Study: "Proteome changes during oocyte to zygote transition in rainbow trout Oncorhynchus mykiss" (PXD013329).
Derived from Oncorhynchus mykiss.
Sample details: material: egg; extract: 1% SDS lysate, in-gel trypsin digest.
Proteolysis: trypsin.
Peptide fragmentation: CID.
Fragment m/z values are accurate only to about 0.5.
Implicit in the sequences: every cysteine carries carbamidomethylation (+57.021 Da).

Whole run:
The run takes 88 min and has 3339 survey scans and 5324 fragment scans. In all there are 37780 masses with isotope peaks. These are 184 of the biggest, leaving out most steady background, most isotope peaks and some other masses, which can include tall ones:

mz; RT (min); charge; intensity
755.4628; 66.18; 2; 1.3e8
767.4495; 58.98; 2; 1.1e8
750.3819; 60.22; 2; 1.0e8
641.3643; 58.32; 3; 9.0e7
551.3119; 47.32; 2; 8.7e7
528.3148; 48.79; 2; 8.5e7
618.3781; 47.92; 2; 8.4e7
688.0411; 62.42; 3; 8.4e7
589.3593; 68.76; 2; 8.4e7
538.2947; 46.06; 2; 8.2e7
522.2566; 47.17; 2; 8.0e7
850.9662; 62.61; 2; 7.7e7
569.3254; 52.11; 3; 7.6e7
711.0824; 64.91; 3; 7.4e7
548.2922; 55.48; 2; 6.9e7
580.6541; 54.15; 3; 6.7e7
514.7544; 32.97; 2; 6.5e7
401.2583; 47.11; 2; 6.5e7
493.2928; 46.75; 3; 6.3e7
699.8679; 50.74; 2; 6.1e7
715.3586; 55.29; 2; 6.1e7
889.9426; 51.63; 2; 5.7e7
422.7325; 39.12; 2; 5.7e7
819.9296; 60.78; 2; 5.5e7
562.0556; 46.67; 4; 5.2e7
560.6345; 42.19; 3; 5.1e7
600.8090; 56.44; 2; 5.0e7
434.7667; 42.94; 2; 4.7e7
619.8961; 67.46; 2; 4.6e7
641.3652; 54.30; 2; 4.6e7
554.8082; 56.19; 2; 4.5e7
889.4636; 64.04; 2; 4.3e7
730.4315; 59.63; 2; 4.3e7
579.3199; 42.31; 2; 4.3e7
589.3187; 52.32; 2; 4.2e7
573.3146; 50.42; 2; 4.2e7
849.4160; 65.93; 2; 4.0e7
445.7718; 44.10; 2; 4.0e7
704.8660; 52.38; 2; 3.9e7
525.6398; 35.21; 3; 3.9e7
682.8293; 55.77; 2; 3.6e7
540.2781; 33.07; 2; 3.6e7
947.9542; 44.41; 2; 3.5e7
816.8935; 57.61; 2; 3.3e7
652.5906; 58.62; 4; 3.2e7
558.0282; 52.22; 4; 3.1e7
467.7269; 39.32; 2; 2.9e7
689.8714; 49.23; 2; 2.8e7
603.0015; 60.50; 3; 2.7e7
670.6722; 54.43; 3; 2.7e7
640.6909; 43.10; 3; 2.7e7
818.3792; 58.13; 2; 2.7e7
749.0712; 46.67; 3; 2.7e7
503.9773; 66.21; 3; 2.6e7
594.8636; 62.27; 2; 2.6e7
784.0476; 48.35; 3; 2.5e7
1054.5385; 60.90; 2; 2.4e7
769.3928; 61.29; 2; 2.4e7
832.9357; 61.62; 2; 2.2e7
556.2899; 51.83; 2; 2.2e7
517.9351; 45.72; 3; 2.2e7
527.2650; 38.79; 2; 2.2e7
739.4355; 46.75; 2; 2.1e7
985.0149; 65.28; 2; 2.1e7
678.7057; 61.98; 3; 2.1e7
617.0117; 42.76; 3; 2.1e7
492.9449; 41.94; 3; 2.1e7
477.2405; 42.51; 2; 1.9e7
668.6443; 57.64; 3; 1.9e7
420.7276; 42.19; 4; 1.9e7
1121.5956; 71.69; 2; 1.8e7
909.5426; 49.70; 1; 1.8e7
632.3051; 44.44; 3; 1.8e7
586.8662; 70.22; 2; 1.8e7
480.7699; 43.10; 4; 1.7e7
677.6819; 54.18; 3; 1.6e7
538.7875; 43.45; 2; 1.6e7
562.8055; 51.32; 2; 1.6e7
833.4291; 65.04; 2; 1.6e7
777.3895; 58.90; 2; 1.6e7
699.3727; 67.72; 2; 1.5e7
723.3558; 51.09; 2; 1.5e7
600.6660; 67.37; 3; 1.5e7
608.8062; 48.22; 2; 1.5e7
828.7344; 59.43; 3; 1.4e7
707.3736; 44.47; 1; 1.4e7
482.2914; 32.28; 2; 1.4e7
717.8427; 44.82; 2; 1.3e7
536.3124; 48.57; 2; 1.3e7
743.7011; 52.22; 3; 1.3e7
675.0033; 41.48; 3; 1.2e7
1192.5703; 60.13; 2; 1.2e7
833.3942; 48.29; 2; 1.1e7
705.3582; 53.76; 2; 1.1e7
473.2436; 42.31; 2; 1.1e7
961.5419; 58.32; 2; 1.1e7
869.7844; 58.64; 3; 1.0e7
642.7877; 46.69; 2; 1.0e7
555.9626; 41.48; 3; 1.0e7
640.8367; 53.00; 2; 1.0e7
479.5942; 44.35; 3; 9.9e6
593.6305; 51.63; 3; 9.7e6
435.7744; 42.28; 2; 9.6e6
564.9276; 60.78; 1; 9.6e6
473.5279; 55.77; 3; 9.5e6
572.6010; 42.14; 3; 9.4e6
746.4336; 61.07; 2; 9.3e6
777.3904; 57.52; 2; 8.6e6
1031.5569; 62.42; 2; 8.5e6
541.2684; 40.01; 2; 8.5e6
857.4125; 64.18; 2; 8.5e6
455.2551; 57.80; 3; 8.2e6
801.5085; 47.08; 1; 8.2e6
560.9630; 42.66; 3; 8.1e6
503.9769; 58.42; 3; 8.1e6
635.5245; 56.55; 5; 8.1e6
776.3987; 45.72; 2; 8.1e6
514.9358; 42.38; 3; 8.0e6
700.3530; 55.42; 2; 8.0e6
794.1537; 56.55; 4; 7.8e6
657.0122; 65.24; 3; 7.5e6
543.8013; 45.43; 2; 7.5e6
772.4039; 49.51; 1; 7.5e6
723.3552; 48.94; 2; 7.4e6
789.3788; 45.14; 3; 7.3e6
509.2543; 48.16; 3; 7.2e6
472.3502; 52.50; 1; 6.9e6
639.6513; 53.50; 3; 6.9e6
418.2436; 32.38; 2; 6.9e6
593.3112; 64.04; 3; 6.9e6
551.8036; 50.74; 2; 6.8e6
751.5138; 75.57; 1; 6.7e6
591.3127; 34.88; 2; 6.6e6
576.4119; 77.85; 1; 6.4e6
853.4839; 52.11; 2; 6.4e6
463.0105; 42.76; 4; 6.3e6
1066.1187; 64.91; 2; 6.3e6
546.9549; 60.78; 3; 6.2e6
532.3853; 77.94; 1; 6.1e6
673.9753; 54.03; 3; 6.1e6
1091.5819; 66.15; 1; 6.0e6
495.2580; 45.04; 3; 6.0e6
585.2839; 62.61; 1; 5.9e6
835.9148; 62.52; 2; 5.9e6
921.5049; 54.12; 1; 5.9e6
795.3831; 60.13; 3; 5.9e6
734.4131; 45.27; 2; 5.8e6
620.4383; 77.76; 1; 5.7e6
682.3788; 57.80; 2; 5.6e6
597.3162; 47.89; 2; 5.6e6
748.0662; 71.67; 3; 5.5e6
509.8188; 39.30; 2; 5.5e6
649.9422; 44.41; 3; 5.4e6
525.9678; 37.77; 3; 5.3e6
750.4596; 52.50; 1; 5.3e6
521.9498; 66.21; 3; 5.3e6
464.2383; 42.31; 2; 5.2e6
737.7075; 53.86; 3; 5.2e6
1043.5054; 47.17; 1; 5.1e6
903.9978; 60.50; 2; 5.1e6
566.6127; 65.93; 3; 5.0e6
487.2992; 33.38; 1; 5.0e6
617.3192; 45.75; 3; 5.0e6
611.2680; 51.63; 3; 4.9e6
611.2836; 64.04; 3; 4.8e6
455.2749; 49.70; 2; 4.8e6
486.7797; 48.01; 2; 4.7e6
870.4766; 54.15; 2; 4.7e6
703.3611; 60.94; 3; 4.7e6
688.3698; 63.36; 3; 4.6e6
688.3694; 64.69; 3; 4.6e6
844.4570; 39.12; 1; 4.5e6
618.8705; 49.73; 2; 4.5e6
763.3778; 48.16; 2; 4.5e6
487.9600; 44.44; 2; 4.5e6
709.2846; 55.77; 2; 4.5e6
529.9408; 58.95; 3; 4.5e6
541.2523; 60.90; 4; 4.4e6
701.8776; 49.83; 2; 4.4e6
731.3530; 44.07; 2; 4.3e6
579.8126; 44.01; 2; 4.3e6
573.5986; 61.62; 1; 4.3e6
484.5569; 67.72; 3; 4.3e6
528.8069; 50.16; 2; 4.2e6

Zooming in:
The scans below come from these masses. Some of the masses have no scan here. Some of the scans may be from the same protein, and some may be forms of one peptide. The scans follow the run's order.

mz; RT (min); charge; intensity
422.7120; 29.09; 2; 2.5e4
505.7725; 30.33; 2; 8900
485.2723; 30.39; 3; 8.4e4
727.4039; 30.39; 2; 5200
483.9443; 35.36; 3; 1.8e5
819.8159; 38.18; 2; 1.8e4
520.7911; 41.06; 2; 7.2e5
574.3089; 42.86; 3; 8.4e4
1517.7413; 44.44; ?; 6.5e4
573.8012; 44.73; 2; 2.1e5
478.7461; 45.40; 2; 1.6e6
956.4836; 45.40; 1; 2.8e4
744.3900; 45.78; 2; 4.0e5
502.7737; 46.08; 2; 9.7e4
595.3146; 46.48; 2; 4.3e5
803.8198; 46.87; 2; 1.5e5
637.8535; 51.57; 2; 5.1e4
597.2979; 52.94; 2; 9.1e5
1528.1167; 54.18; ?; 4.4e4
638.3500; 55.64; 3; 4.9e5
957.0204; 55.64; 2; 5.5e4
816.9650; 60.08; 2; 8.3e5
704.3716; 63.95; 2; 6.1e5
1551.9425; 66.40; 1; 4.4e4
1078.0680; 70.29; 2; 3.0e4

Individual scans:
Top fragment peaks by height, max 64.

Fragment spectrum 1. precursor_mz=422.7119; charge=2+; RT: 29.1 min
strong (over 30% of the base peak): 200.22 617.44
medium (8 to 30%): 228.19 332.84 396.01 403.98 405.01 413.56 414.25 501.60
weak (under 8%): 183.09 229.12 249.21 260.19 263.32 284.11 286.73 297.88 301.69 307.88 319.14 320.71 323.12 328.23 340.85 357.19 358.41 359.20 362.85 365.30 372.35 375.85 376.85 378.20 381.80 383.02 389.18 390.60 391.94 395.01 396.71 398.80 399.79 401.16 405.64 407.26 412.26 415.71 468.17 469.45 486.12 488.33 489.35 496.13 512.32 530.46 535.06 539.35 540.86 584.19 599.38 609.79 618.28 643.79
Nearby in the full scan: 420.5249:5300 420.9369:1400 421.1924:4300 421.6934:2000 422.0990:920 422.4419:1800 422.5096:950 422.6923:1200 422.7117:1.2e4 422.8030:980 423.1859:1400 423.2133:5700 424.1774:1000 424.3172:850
ID: NIEEPSR (confidence 85%); or anything else (confidence 15%)
Peak identities:
617.44 → y5
200.22 → a2
413.56 → p-H2O++
228.19 → b2
488.33 → y4
599.38 → y5-H2O
618.28 → y5 iso1
357.19 → b3
468.17 → b4-H2O
489.35 → y4 iso1
359.20 → y3

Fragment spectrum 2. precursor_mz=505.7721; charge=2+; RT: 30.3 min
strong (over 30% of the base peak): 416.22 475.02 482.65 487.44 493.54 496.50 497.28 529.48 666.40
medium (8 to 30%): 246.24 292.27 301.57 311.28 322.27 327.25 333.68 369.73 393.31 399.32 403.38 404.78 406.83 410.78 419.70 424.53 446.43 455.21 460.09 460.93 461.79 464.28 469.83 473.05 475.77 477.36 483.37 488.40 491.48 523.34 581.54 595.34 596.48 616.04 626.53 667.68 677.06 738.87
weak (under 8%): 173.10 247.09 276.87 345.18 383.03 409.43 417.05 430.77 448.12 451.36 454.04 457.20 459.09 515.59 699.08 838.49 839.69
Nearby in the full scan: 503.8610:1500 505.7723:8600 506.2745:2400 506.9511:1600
ID: TATAHLPGSR (confidence 98%)
Peak identities:
496.50 → p-H2O++
416.22 → y4
666.40 → y6
529.48 → y5
333.68 → y6++
327.25 → b4-H2O
595.34 → b6
246.24 → a3
464.28 → b5-H2O
345.18 → b4
838.49 → y8
417.05 → y4 iso1
173.10 → b2

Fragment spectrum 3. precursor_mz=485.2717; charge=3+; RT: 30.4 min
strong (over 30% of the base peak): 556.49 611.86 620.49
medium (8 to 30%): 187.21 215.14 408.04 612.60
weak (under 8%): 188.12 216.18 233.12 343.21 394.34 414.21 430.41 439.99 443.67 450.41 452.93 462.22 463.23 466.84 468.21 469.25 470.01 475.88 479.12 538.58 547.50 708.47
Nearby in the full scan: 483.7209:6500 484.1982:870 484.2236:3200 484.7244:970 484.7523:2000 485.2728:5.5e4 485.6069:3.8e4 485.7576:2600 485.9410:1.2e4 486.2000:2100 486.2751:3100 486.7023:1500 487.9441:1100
ID: TIQPVQSNKPVDK (confidence 70%); or anything else (confidence 30%)
Peak identities:
620.49 → y11++
556.49 → y10++
408.04 → y11-H2O+++
187.21 → a2
215.14 → b2
414.21 → y11+++

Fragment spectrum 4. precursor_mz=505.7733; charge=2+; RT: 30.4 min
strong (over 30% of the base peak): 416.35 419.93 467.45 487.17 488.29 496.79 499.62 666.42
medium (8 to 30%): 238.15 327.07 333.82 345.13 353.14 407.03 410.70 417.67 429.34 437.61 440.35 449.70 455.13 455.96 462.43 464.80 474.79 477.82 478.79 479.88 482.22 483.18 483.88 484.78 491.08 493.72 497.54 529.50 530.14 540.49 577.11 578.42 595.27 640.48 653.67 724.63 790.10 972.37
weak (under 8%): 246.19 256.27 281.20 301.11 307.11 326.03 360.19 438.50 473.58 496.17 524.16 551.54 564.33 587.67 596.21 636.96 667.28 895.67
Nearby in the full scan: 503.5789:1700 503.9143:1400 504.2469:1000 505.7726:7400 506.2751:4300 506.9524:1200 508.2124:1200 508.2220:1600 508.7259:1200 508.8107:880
The same precursor as scan 2 and at about the same time. The peaks in common include that scan's b4, b6, y4, y5, y6 and y6++.
ID: TATAHLPGSR (confidence 99%)
Peak identities:
419.93 → y8++
416.35 → y4
496.79 → p-H2O++
666.42 → y6
595.27 → b6
482.22 → b5
327.07 → b4-H2O
529.50 → y5
333.82 → y6++
345.13 → b4
246.19 → a3
596.21 → b6 iso1
301.11 → y3-H2O
667.28 → y6 iso1

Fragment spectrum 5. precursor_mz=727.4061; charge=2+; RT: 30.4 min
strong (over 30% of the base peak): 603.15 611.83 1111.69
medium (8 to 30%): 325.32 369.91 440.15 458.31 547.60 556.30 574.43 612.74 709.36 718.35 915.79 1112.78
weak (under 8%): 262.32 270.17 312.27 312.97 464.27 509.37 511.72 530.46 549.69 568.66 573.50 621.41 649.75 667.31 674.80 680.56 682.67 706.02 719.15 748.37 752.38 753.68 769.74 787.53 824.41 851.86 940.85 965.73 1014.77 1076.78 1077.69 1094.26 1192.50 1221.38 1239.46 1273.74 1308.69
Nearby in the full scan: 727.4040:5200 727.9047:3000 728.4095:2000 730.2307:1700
ID: TIQPVQSNKPVDK (confidence 99%)
Peak identities:
1111.69 → y10
611.83 → y11-H2O++
556.30 → y10++
1112.78 → y10 iso1
458.31 → y4
325.32 → b3-H2O
718.35 → p-H2O++
915.79 → y8
440.15 → b4
547.60 → b10++ or y10-H2O++
787.53 → y7
667.31 → b6
1014.77 → y9
262.32 → y2

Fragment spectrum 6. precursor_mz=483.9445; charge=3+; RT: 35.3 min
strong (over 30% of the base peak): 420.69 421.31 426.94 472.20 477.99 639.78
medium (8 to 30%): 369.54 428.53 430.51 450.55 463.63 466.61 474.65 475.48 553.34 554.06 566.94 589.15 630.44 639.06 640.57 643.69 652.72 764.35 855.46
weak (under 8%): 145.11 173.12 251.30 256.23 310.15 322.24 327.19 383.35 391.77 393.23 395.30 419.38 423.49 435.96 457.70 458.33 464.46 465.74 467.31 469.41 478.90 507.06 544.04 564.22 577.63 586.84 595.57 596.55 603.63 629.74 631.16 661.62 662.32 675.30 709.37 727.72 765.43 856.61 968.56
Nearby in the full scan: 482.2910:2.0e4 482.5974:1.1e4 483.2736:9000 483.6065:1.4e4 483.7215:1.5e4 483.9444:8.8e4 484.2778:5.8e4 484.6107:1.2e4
Relative to scan 4, this peptide measures about 439.28 Da heavier. Moved by the same mass, divided by the ion's charge: scan 4's y4 to 855.46 (y8 here), y5 to 968.56 (y9 here), y6++ to 553.34 (y10++ here), y8++ to 639.78 (y12++ here).
ID: TATAHLPGSRPTLK (confidence 99%)
Peak identities:
639.78 → y12++
477.99 → p-H2O+++
426.94 → y12+++
589.15 → y11++
428.53 → y8++
553.34 → y10++
652.72 → b13++
369.54 → y10+++
855.46 → y8
450.55 → y13+++
630.44 → y12-H2O++
856.61 → y8 iso1
173.12 → b2
327.19 → b4-H2O
145.11 → a2
458.33 → y4
256.23 → b3-H2O
968.56 → y9

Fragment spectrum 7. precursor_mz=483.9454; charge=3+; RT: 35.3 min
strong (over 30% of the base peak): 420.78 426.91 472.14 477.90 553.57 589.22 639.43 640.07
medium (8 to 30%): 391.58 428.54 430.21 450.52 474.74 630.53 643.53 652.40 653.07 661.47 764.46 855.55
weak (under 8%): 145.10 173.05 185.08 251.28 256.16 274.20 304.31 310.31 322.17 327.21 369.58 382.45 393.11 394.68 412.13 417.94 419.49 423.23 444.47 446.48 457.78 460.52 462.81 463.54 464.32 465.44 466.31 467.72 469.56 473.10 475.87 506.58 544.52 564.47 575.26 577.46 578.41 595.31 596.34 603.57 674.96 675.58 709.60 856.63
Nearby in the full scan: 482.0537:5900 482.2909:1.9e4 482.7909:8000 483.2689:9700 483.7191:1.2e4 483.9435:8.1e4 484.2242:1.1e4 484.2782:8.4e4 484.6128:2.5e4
The same precursor as scan 6 and at about the same time. Recurring here: scan 6's b13++, y8, y8++, y10++, y11++, y12++, y12+++ and y13+++.
ID: TATAHLPGSRPTLK (confidence 90%)
Peak identities:
639.43 → y12++
426.91 → y12+++
553.57 → y10++
589.22 → y11++
477.90 → p-H2O+++
652.40 → b13++
855.55 → y8
428.54 → y8++
643.53 → b13-H2O++
630.53 → y12-H2O++
450.52 → y13+++
173.05 → b2
856.63 → y8 iso1
674.96 → y13++
327.21 → b4-H2O
145.10 → a2
595.31 → b6
256.16 → b3-H2O
274.20 → b3

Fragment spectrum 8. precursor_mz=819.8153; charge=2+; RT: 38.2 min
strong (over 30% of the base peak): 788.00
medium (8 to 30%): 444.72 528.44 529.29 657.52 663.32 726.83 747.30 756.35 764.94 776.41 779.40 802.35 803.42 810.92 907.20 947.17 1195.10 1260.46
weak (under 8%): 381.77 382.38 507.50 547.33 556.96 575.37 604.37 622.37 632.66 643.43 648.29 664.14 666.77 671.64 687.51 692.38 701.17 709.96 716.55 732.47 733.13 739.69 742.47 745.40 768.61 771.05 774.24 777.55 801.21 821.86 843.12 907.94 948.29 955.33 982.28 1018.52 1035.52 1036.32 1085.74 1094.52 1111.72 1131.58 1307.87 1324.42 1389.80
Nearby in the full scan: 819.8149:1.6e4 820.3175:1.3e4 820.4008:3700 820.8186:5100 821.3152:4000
ID: WGAECQSYEM[+15.9949]SM[+15.9949]K (confidence 99%)
Peak identities:
802.35 → b7-NH3 or y6-H2O
810.92 → p-H2O++
657.52 → y5
528.44 → y4
726.83 → y12++
907.20 → y7
801.21 → b7-H2O
1324.42 → y10
1035.52 → y8
982.28 → b8
604.37 → b5
732.47 → b6
1094.52 → b9-NH3

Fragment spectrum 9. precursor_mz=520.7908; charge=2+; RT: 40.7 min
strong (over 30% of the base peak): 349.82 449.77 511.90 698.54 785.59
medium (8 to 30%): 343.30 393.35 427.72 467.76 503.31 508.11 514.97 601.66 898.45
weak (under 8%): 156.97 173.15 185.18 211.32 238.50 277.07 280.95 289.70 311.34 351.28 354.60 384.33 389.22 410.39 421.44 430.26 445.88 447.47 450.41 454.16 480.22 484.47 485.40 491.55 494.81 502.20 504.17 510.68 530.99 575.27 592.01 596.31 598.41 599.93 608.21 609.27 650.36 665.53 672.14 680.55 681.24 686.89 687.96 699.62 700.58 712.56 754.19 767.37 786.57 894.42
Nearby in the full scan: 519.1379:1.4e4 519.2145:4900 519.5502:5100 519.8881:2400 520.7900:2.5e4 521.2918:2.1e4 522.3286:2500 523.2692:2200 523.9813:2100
ID: AAISPPLTDR (confidence 99%)
Peak identities:
698.54 → y6
785.59 → y7
349.82 → y6++
511.90 → p-H2O++
449.77 → y8++
343.30 → b4
393.35 → y7++
898.45 → y8
601.66 → y5
786.57 → y7 iso1
680.55 → y6-H2O
650.36 → b7
699.62 → y6 iso1

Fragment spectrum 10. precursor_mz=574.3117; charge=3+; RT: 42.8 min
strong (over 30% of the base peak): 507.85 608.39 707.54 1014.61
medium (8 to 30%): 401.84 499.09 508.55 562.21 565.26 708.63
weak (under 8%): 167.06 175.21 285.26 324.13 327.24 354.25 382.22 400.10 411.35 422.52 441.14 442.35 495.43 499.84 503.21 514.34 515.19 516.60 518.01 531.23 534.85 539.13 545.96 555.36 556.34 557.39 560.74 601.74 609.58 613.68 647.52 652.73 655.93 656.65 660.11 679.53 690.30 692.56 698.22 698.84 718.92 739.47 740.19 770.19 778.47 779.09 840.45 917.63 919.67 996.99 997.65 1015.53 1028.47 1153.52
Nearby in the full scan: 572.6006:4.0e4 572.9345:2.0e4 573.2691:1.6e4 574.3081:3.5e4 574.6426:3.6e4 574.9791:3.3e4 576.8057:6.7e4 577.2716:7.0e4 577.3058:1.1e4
ID: no reliable match

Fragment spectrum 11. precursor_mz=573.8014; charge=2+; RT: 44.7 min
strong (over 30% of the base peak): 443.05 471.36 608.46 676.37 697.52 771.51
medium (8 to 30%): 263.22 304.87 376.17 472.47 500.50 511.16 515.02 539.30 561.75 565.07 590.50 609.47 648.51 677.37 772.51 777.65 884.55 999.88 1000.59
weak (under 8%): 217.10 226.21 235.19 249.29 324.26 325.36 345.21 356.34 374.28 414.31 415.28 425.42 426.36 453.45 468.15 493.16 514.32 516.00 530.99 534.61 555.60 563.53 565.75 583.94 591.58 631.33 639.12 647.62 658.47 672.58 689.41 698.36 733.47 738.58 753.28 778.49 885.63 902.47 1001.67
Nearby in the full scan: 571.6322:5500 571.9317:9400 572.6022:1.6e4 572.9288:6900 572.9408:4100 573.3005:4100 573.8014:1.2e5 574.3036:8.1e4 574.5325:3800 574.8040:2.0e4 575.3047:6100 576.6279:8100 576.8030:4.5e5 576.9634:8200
ID: FDIYHPQVK (confidence 99%)
Peak identities:
471.36 → y4
771.51 → y6
443.05 → y7++
608.46 → y5
676.37 → b5
565.07 → p-H2O++
1000.59 → b8
500.50 → y8++
884.55 → y7
772.51 → y6 iso1
376.17 → b3
304.87 → y5++
472.47 → y4 iso1
609.47 → y5 iso1
677.37 → b5 iso1
263.22 → b2
539.30 → b4
885.63 → y7 iso1
1001.67 → b8 iso1
356.34 → y3-H2O
374.28 → y3
658.47 → b5-H2O
235.19 → a2

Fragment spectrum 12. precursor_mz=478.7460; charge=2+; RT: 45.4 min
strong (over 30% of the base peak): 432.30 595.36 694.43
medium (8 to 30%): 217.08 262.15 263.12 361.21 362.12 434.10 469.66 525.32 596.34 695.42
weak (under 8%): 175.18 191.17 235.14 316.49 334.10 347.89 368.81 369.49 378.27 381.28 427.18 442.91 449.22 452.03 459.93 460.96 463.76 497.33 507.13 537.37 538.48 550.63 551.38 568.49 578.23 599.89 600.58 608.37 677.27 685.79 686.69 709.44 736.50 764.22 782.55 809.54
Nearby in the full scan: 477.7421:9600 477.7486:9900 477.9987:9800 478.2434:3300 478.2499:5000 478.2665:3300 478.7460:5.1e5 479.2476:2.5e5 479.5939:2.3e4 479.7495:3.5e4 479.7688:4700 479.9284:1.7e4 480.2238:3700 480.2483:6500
ID: FDVYAVSR (confidence 99%)
Peak identities:
595.36 → y5
694.43 → y6
432.30 → y4
263.12 → b2
361.21 → y3
469.66 → p-H2O++
262.15 → y2
695.42 → b6
596.34 → b5
525.32 → b4
217.08 → y4++
497.33 → a4
235.14 → a2
507.13 → b4-H2O
347.89 → y6++
809.54 → y7
334.10 → a3

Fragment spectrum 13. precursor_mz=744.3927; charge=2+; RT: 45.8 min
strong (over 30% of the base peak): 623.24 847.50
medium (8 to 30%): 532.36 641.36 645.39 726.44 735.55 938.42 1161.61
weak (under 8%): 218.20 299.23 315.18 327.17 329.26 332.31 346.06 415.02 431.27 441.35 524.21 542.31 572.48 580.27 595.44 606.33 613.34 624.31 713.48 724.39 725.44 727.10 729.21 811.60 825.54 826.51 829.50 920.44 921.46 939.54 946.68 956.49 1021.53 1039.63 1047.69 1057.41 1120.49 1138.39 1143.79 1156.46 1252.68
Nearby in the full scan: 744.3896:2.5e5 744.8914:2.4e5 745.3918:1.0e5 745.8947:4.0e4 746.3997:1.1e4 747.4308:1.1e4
ID: YYNTVTTITVNAK (confidence 99%)
Peak identities:
847.50 → y8
623.24 → b5-H2O
641.36 → b5
735.55 → p-H2O++
532.36 → y5
938.42 → b8-H2O
1161.61 → y11
645.39 → y6
946.68 → y9
431.27 → y4
332.31 → y3
1047.69 → y10
956.49 → b8
724.39 → b6-H2O
613.34 → a5
572.48 → y11-H2O++
542.31 → b4
327.17 → b2
1039.63 → b9-H2O
299.23 → a2
218.20 → y2
1252.68 → b11-H2O

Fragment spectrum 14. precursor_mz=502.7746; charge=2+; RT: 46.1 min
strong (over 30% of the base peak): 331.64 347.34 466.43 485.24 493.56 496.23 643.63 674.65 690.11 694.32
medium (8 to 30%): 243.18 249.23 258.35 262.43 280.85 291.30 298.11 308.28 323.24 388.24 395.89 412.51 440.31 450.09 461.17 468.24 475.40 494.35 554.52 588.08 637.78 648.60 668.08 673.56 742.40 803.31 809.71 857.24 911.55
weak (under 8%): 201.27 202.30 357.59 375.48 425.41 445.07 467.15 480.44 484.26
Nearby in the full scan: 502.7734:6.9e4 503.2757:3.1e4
ID: unknown

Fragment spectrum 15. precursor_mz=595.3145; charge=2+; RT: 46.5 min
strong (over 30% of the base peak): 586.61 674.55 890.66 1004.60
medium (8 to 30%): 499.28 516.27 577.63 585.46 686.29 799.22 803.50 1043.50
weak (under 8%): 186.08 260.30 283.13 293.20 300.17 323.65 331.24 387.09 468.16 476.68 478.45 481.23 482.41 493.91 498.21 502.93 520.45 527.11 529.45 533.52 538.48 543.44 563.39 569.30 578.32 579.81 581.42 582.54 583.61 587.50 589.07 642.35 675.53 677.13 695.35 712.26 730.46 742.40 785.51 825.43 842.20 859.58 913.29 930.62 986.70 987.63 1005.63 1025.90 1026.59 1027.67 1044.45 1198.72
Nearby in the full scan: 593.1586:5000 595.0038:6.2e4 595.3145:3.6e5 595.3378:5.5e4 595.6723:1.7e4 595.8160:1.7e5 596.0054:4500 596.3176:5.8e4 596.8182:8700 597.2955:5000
ID: NANSEPVFAIK (confidence 99%)
Peak identities:
586.61 → p-H2O++
674.55 → y6
1004.60 → y9
890.66 → y8
577.63 → y5
516.27 → b5
803.50 → y7
1043.50 → b10
499.28 → b5-NH3
585.46 → a6
498.21 → b5-H2O
331.24 → y3
186.08 → b2
1026.59 → b10-NH3
930.62 → b9
987.63 → y9-NH3
502.93 → y9++
785.51 → y7-H2O
300.17 → b3
986.70 → y9-H2O
1005.63 → y9 iso1
387.09 → b4
1027.67 → b10-NH3 iso1
478.45 → y4
859.58 → b8
675.53 → y6 iso1
283.13 → b3-NH3
538.48 → y10++
712.26 → b7
260.30 → y2
695.35 → b7-NH3
1044.45 → b10 iso1

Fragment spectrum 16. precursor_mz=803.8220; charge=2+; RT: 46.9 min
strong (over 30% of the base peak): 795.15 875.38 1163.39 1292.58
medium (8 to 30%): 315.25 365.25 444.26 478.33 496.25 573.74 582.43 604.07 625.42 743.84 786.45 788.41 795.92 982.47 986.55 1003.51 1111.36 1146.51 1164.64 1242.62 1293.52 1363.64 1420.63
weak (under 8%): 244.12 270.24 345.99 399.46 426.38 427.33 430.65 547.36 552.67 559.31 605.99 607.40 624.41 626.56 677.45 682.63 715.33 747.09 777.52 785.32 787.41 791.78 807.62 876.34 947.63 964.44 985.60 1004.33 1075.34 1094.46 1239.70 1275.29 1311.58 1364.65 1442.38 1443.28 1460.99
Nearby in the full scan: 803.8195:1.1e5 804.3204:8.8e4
Relative to scan 8, this peptide measures about 31.99 Da lighter. The peaks in common include that scan's b8. Shifted by that mass: that scan's y4 to 496.25, y5 to 625.42, y7 to 875.38, y8 to 1003.51, y10 to 1292.58.
ID: WGAECQSYEMSMK (confidence 99%)
Peak identities:
795.15 → p-H2O++
1163.39 → y9
875.38 → y7
1292.58 → y10
788.41 → y6
496.25 → y4
625.42 → y5
1003.51 → y8
365.25 → y3
1111.36 → b9
1363.64 → y11
1420.63 → y12
315.25 → b3
1293.52 → y10 iso1
444.26 → b4
986.55 → y8-NH3
1242.62 → b10
982.47 → b8
1146.51 → y9-NH3
478.33 → y4-H2O
582.43 → y9++
1311.58 → b11-H2O
1004.33 → y8 iso1
1364.65 → y11 iso1
715.33 → b6-NH3
626.56 → y5 iso1
964.44 → b8-H2O
1094.46 → b9-NH3
985.60 → y8-H2O
607.40 → y5-H2O
244.12 → b2
426.38 → b4-H2O
876.34 → y7 iso1

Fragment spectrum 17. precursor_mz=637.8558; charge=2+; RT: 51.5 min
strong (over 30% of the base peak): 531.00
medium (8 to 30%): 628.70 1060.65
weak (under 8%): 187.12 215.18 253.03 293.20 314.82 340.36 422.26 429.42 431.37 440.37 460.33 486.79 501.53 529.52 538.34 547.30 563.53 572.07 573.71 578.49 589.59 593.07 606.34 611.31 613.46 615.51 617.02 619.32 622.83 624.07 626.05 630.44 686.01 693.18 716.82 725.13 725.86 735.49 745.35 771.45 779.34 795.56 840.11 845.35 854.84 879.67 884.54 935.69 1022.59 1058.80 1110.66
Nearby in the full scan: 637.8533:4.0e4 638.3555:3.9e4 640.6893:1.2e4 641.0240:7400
ID: TLPGDKPLLSAY (confidence 35%); or anything else (confidence 65%)
Peak identities:
531.00 → y10++
628.70 → p-H2O++
1060.65 → y10
547.30 → b11++
935.69 → b9
1022.59 → b10

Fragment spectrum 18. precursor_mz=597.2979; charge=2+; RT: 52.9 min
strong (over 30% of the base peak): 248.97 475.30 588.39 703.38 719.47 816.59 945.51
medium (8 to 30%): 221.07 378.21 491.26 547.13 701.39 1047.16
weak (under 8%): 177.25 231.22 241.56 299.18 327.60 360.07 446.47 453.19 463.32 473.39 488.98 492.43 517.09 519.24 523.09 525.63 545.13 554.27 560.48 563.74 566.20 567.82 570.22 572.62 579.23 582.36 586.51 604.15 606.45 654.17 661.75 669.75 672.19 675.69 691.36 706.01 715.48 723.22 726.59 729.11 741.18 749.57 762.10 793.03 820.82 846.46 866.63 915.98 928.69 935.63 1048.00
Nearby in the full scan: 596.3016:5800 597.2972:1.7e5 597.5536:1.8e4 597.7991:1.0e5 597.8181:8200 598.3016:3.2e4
ID: TFEIDLPACK (confidence 99%)
Peak identities:
475.30 → y4
945.51 → y8
703.38 → y6
816.59 → y7
719.47 → b6
248.97 → b2
221.07 → a2
491.26 → b4
378.21 → b3 or y3
701.39 → b6-H2O
547.13 → y9++
691.36 → a6
606.45 → b5
463.32 → a4
231.22 → b2-H2O
492.43 → b4 iso1

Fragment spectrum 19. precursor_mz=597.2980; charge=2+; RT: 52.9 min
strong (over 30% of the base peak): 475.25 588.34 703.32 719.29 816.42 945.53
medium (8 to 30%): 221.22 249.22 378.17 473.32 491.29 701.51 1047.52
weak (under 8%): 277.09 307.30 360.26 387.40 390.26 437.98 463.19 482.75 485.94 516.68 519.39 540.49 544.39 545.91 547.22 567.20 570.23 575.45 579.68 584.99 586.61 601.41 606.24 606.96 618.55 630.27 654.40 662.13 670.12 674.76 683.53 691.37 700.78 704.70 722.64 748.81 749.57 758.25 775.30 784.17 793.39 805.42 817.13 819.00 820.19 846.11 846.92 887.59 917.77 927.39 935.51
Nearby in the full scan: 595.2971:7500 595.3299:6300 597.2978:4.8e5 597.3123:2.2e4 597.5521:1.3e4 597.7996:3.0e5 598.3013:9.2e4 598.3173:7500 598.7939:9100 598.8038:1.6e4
Same precursor as scan 18 and at about the same time. Shared peaks include that scan's b2, b4, b5, b6, y4, y6, y7 and y8.
ID: TFEIDLPACK (confidence 99%)
Peak identities:
945.53 → y8
475.25 → y4
703.32 → y6
816.42 → y7
719.29 → b6
249.22 → b2
221.22 → a2
378.17 → y3 or b3
491.29 → b4
1047.52 → b9
473.32 → b4-H2O or y8++
463.19 → a4
606.24 → b5
691.37 → a6
927.39 → y8-H2O

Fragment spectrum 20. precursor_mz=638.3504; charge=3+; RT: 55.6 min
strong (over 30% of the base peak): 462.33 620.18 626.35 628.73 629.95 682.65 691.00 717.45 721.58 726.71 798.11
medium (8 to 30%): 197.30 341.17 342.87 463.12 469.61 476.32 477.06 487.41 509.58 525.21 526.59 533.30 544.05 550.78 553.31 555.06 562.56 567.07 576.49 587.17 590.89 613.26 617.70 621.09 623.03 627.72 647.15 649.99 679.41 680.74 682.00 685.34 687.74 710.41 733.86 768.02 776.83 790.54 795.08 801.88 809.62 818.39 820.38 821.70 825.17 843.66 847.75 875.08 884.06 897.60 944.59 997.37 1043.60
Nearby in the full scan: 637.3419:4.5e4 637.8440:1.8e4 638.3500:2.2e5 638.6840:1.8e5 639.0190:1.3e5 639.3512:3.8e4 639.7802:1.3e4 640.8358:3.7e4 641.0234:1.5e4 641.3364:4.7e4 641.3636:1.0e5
ID: HEVSASVVAATAGSIATTIK (confidence 98%)
Peak identities:
717.45 → b16-H2O++
691.00 → b15++
462.33 → y4
726.71 → b16++
476.32 → b10++
790.54 → y8
562.56 → b12++
809.62 → b8
590.89 → b13++
884.06 → b19++
553.31 → y12++ or b12-H2O++
533.30 → y5
710.41 → b7

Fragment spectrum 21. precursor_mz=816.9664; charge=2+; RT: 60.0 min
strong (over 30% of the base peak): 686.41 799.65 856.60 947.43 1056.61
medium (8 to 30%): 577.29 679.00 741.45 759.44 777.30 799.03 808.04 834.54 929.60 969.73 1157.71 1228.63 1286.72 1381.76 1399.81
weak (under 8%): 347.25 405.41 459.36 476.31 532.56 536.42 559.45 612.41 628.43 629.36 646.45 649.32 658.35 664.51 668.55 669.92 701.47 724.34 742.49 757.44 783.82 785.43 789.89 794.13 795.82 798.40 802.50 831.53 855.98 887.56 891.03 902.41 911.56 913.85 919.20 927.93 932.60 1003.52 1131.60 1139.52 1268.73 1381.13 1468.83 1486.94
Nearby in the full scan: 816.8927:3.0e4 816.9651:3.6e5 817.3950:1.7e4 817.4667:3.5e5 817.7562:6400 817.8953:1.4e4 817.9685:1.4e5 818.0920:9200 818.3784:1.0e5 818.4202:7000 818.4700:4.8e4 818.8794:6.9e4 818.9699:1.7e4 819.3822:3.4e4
ID: YIQATSLGLPLEISK (confidence 99%)
Peak identities:
856.60 → y8
686.41 → y6
947.43 → b9
799.65 → y7
1056.61 → y10
759.44 → b7-H2O
929.60 → b9-H2O
969.73 → y9
777.30 → b7
808.04 → p-H2O++
1157.71 → y11 or b11
1399.81 → b13
1228.63 → y12
834.54 → b8
577.29 → b5
1286.72 → b12
1381.76 → b13-H2O
679.00 → y13++
664.51 → b6
669.92 → y13-H2O++
646.45 → b6-H2O
347.25 → y3
1486.94 → b14
405.41 → b3
668.55 → y6-H2O
559.45 → b5-H2O
1268.73 → b12-H2O

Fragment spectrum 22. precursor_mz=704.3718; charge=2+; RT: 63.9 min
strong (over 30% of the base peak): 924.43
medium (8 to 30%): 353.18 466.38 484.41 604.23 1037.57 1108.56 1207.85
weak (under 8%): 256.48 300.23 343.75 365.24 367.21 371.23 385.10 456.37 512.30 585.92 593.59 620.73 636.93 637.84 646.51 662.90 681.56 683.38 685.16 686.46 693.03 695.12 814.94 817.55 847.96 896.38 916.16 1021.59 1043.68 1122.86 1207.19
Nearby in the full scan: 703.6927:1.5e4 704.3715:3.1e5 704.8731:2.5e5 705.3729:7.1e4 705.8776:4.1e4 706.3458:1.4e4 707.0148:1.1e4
ID: TVVAIPWEFSMK (confidence 99%)
Peak identities:
924.43 → y7
484.41 → b5
1207.85 → y10
466.38 → b5-H2O
353.18 → b4-H2O
1037.57 → y8
604.23 → y10++
1108.56 → y9
371.23 → b4
1043.68 → b9
512.30 → y4
300.23 → b3
365.24 → y3

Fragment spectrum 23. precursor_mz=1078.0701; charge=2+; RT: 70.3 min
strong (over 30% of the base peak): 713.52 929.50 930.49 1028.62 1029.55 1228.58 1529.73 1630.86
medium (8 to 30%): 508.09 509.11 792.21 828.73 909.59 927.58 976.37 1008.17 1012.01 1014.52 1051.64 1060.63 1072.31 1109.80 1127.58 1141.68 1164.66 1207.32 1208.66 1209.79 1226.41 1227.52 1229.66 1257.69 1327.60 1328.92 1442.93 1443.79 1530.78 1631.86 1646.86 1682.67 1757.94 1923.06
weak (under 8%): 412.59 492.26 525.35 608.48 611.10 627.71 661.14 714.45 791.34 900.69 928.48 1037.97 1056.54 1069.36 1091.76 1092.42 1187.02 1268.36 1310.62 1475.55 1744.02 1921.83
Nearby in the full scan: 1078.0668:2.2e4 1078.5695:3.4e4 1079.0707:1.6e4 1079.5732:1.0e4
ID: LGQLLTSDVSLVTDGFAGFSK (confidence 99%)
Peak identities:
929.50 → y9
1228.58 → y12
1630.86 → y16
1028.62 → y10
1529.73 → y15
713.52 → y7 or b7
1029.55 → y10 iso1
930.49 → y9 iso1
927.58 → b9
1631.86 → y16 iso1
1442.93 → b14 or y14
1327.60 → y13 or b13
1127.58 → b11
828.73 → b8 or y8
1141.68 → y11
1208.66 → b12-H2O
1109.80 → b11-H2O
909.59 → b9-H2O
1229.66 → y12 iso1
1646.86 → b16
509.11 → y5
1757.94 → b18-NH3
1530.78 → y15 iso1
1014.52 → b10
608.48 → b6-H2O
1744.02 → y17
1921.83 → b19
1069.36 → p-H2O++
492.26 → y5-NH3
525.35 → b5
928.48 → b9 iso1

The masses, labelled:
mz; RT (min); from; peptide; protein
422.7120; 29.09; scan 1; NIEEPSR; vtg3
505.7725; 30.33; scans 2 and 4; TATAHLPGSR; vtg3
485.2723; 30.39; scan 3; TIQPVQSNKPVDK (uncertain); vtg3, if the peptide is right
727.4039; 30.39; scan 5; TIQPVQSNKPVDK; vtg3
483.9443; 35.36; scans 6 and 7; TATAHLPGSRPTLK; vtg3
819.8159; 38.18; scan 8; WGAECQSYEM[+15.9949]SM[+15.9949]K; vtg3
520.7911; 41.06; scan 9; AAISPPLTDR; vtg3
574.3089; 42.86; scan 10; unknown; -
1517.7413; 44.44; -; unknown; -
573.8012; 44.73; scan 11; FDIYHPQVK; vtg3
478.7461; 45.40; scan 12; FDVYAVSR; vtg3
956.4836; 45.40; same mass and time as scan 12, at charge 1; FDVYAVSR; vtg3
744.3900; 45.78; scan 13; YYNTVTTITVNAK; vtg3
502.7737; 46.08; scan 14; unknown; -
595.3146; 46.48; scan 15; NANSEPVFAIK; vtg3
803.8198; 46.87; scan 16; WGAECQSYEMSMK; vtg3
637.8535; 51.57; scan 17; TLPGDKPLLSAY (only a guess); vtg3, if the peptide is right
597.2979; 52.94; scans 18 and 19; TFEIDLPACK; vtg3
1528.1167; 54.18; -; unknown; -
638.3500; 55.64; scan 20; HEVSASVVAATAGSIATTIK; vtg3
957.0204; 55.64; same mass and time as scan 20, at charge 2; HEVSASVVAATAGSIATTIK; vtg3
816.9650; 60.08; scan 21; YIQATSLGLPLEISK; vtg3
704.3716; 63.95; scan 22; TVVAIPWEFSMK; vtg3
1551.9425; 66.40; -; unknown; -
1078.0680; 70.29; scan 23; LGQLLTSDVSLVTDGFAGFSK; vtg3

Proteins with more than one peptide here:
- Scans 1, 2, 4, 5, 6, 7, 8, 9, 11, 12, 13, 15, 16, 18, 19, 20, 21, 22 and 23: 15 peptides of Vitellogenin 3, phosvitinless (vtg3, A0A8C7M1J7). These scans cover residues 793-851, 874-885, 892-901, 911-925, 959-967, 1008-1020, 1083-1093, 1156-1182 and 1224-1243 of its 1281 residues. Scans 3 and 17 may belong here too.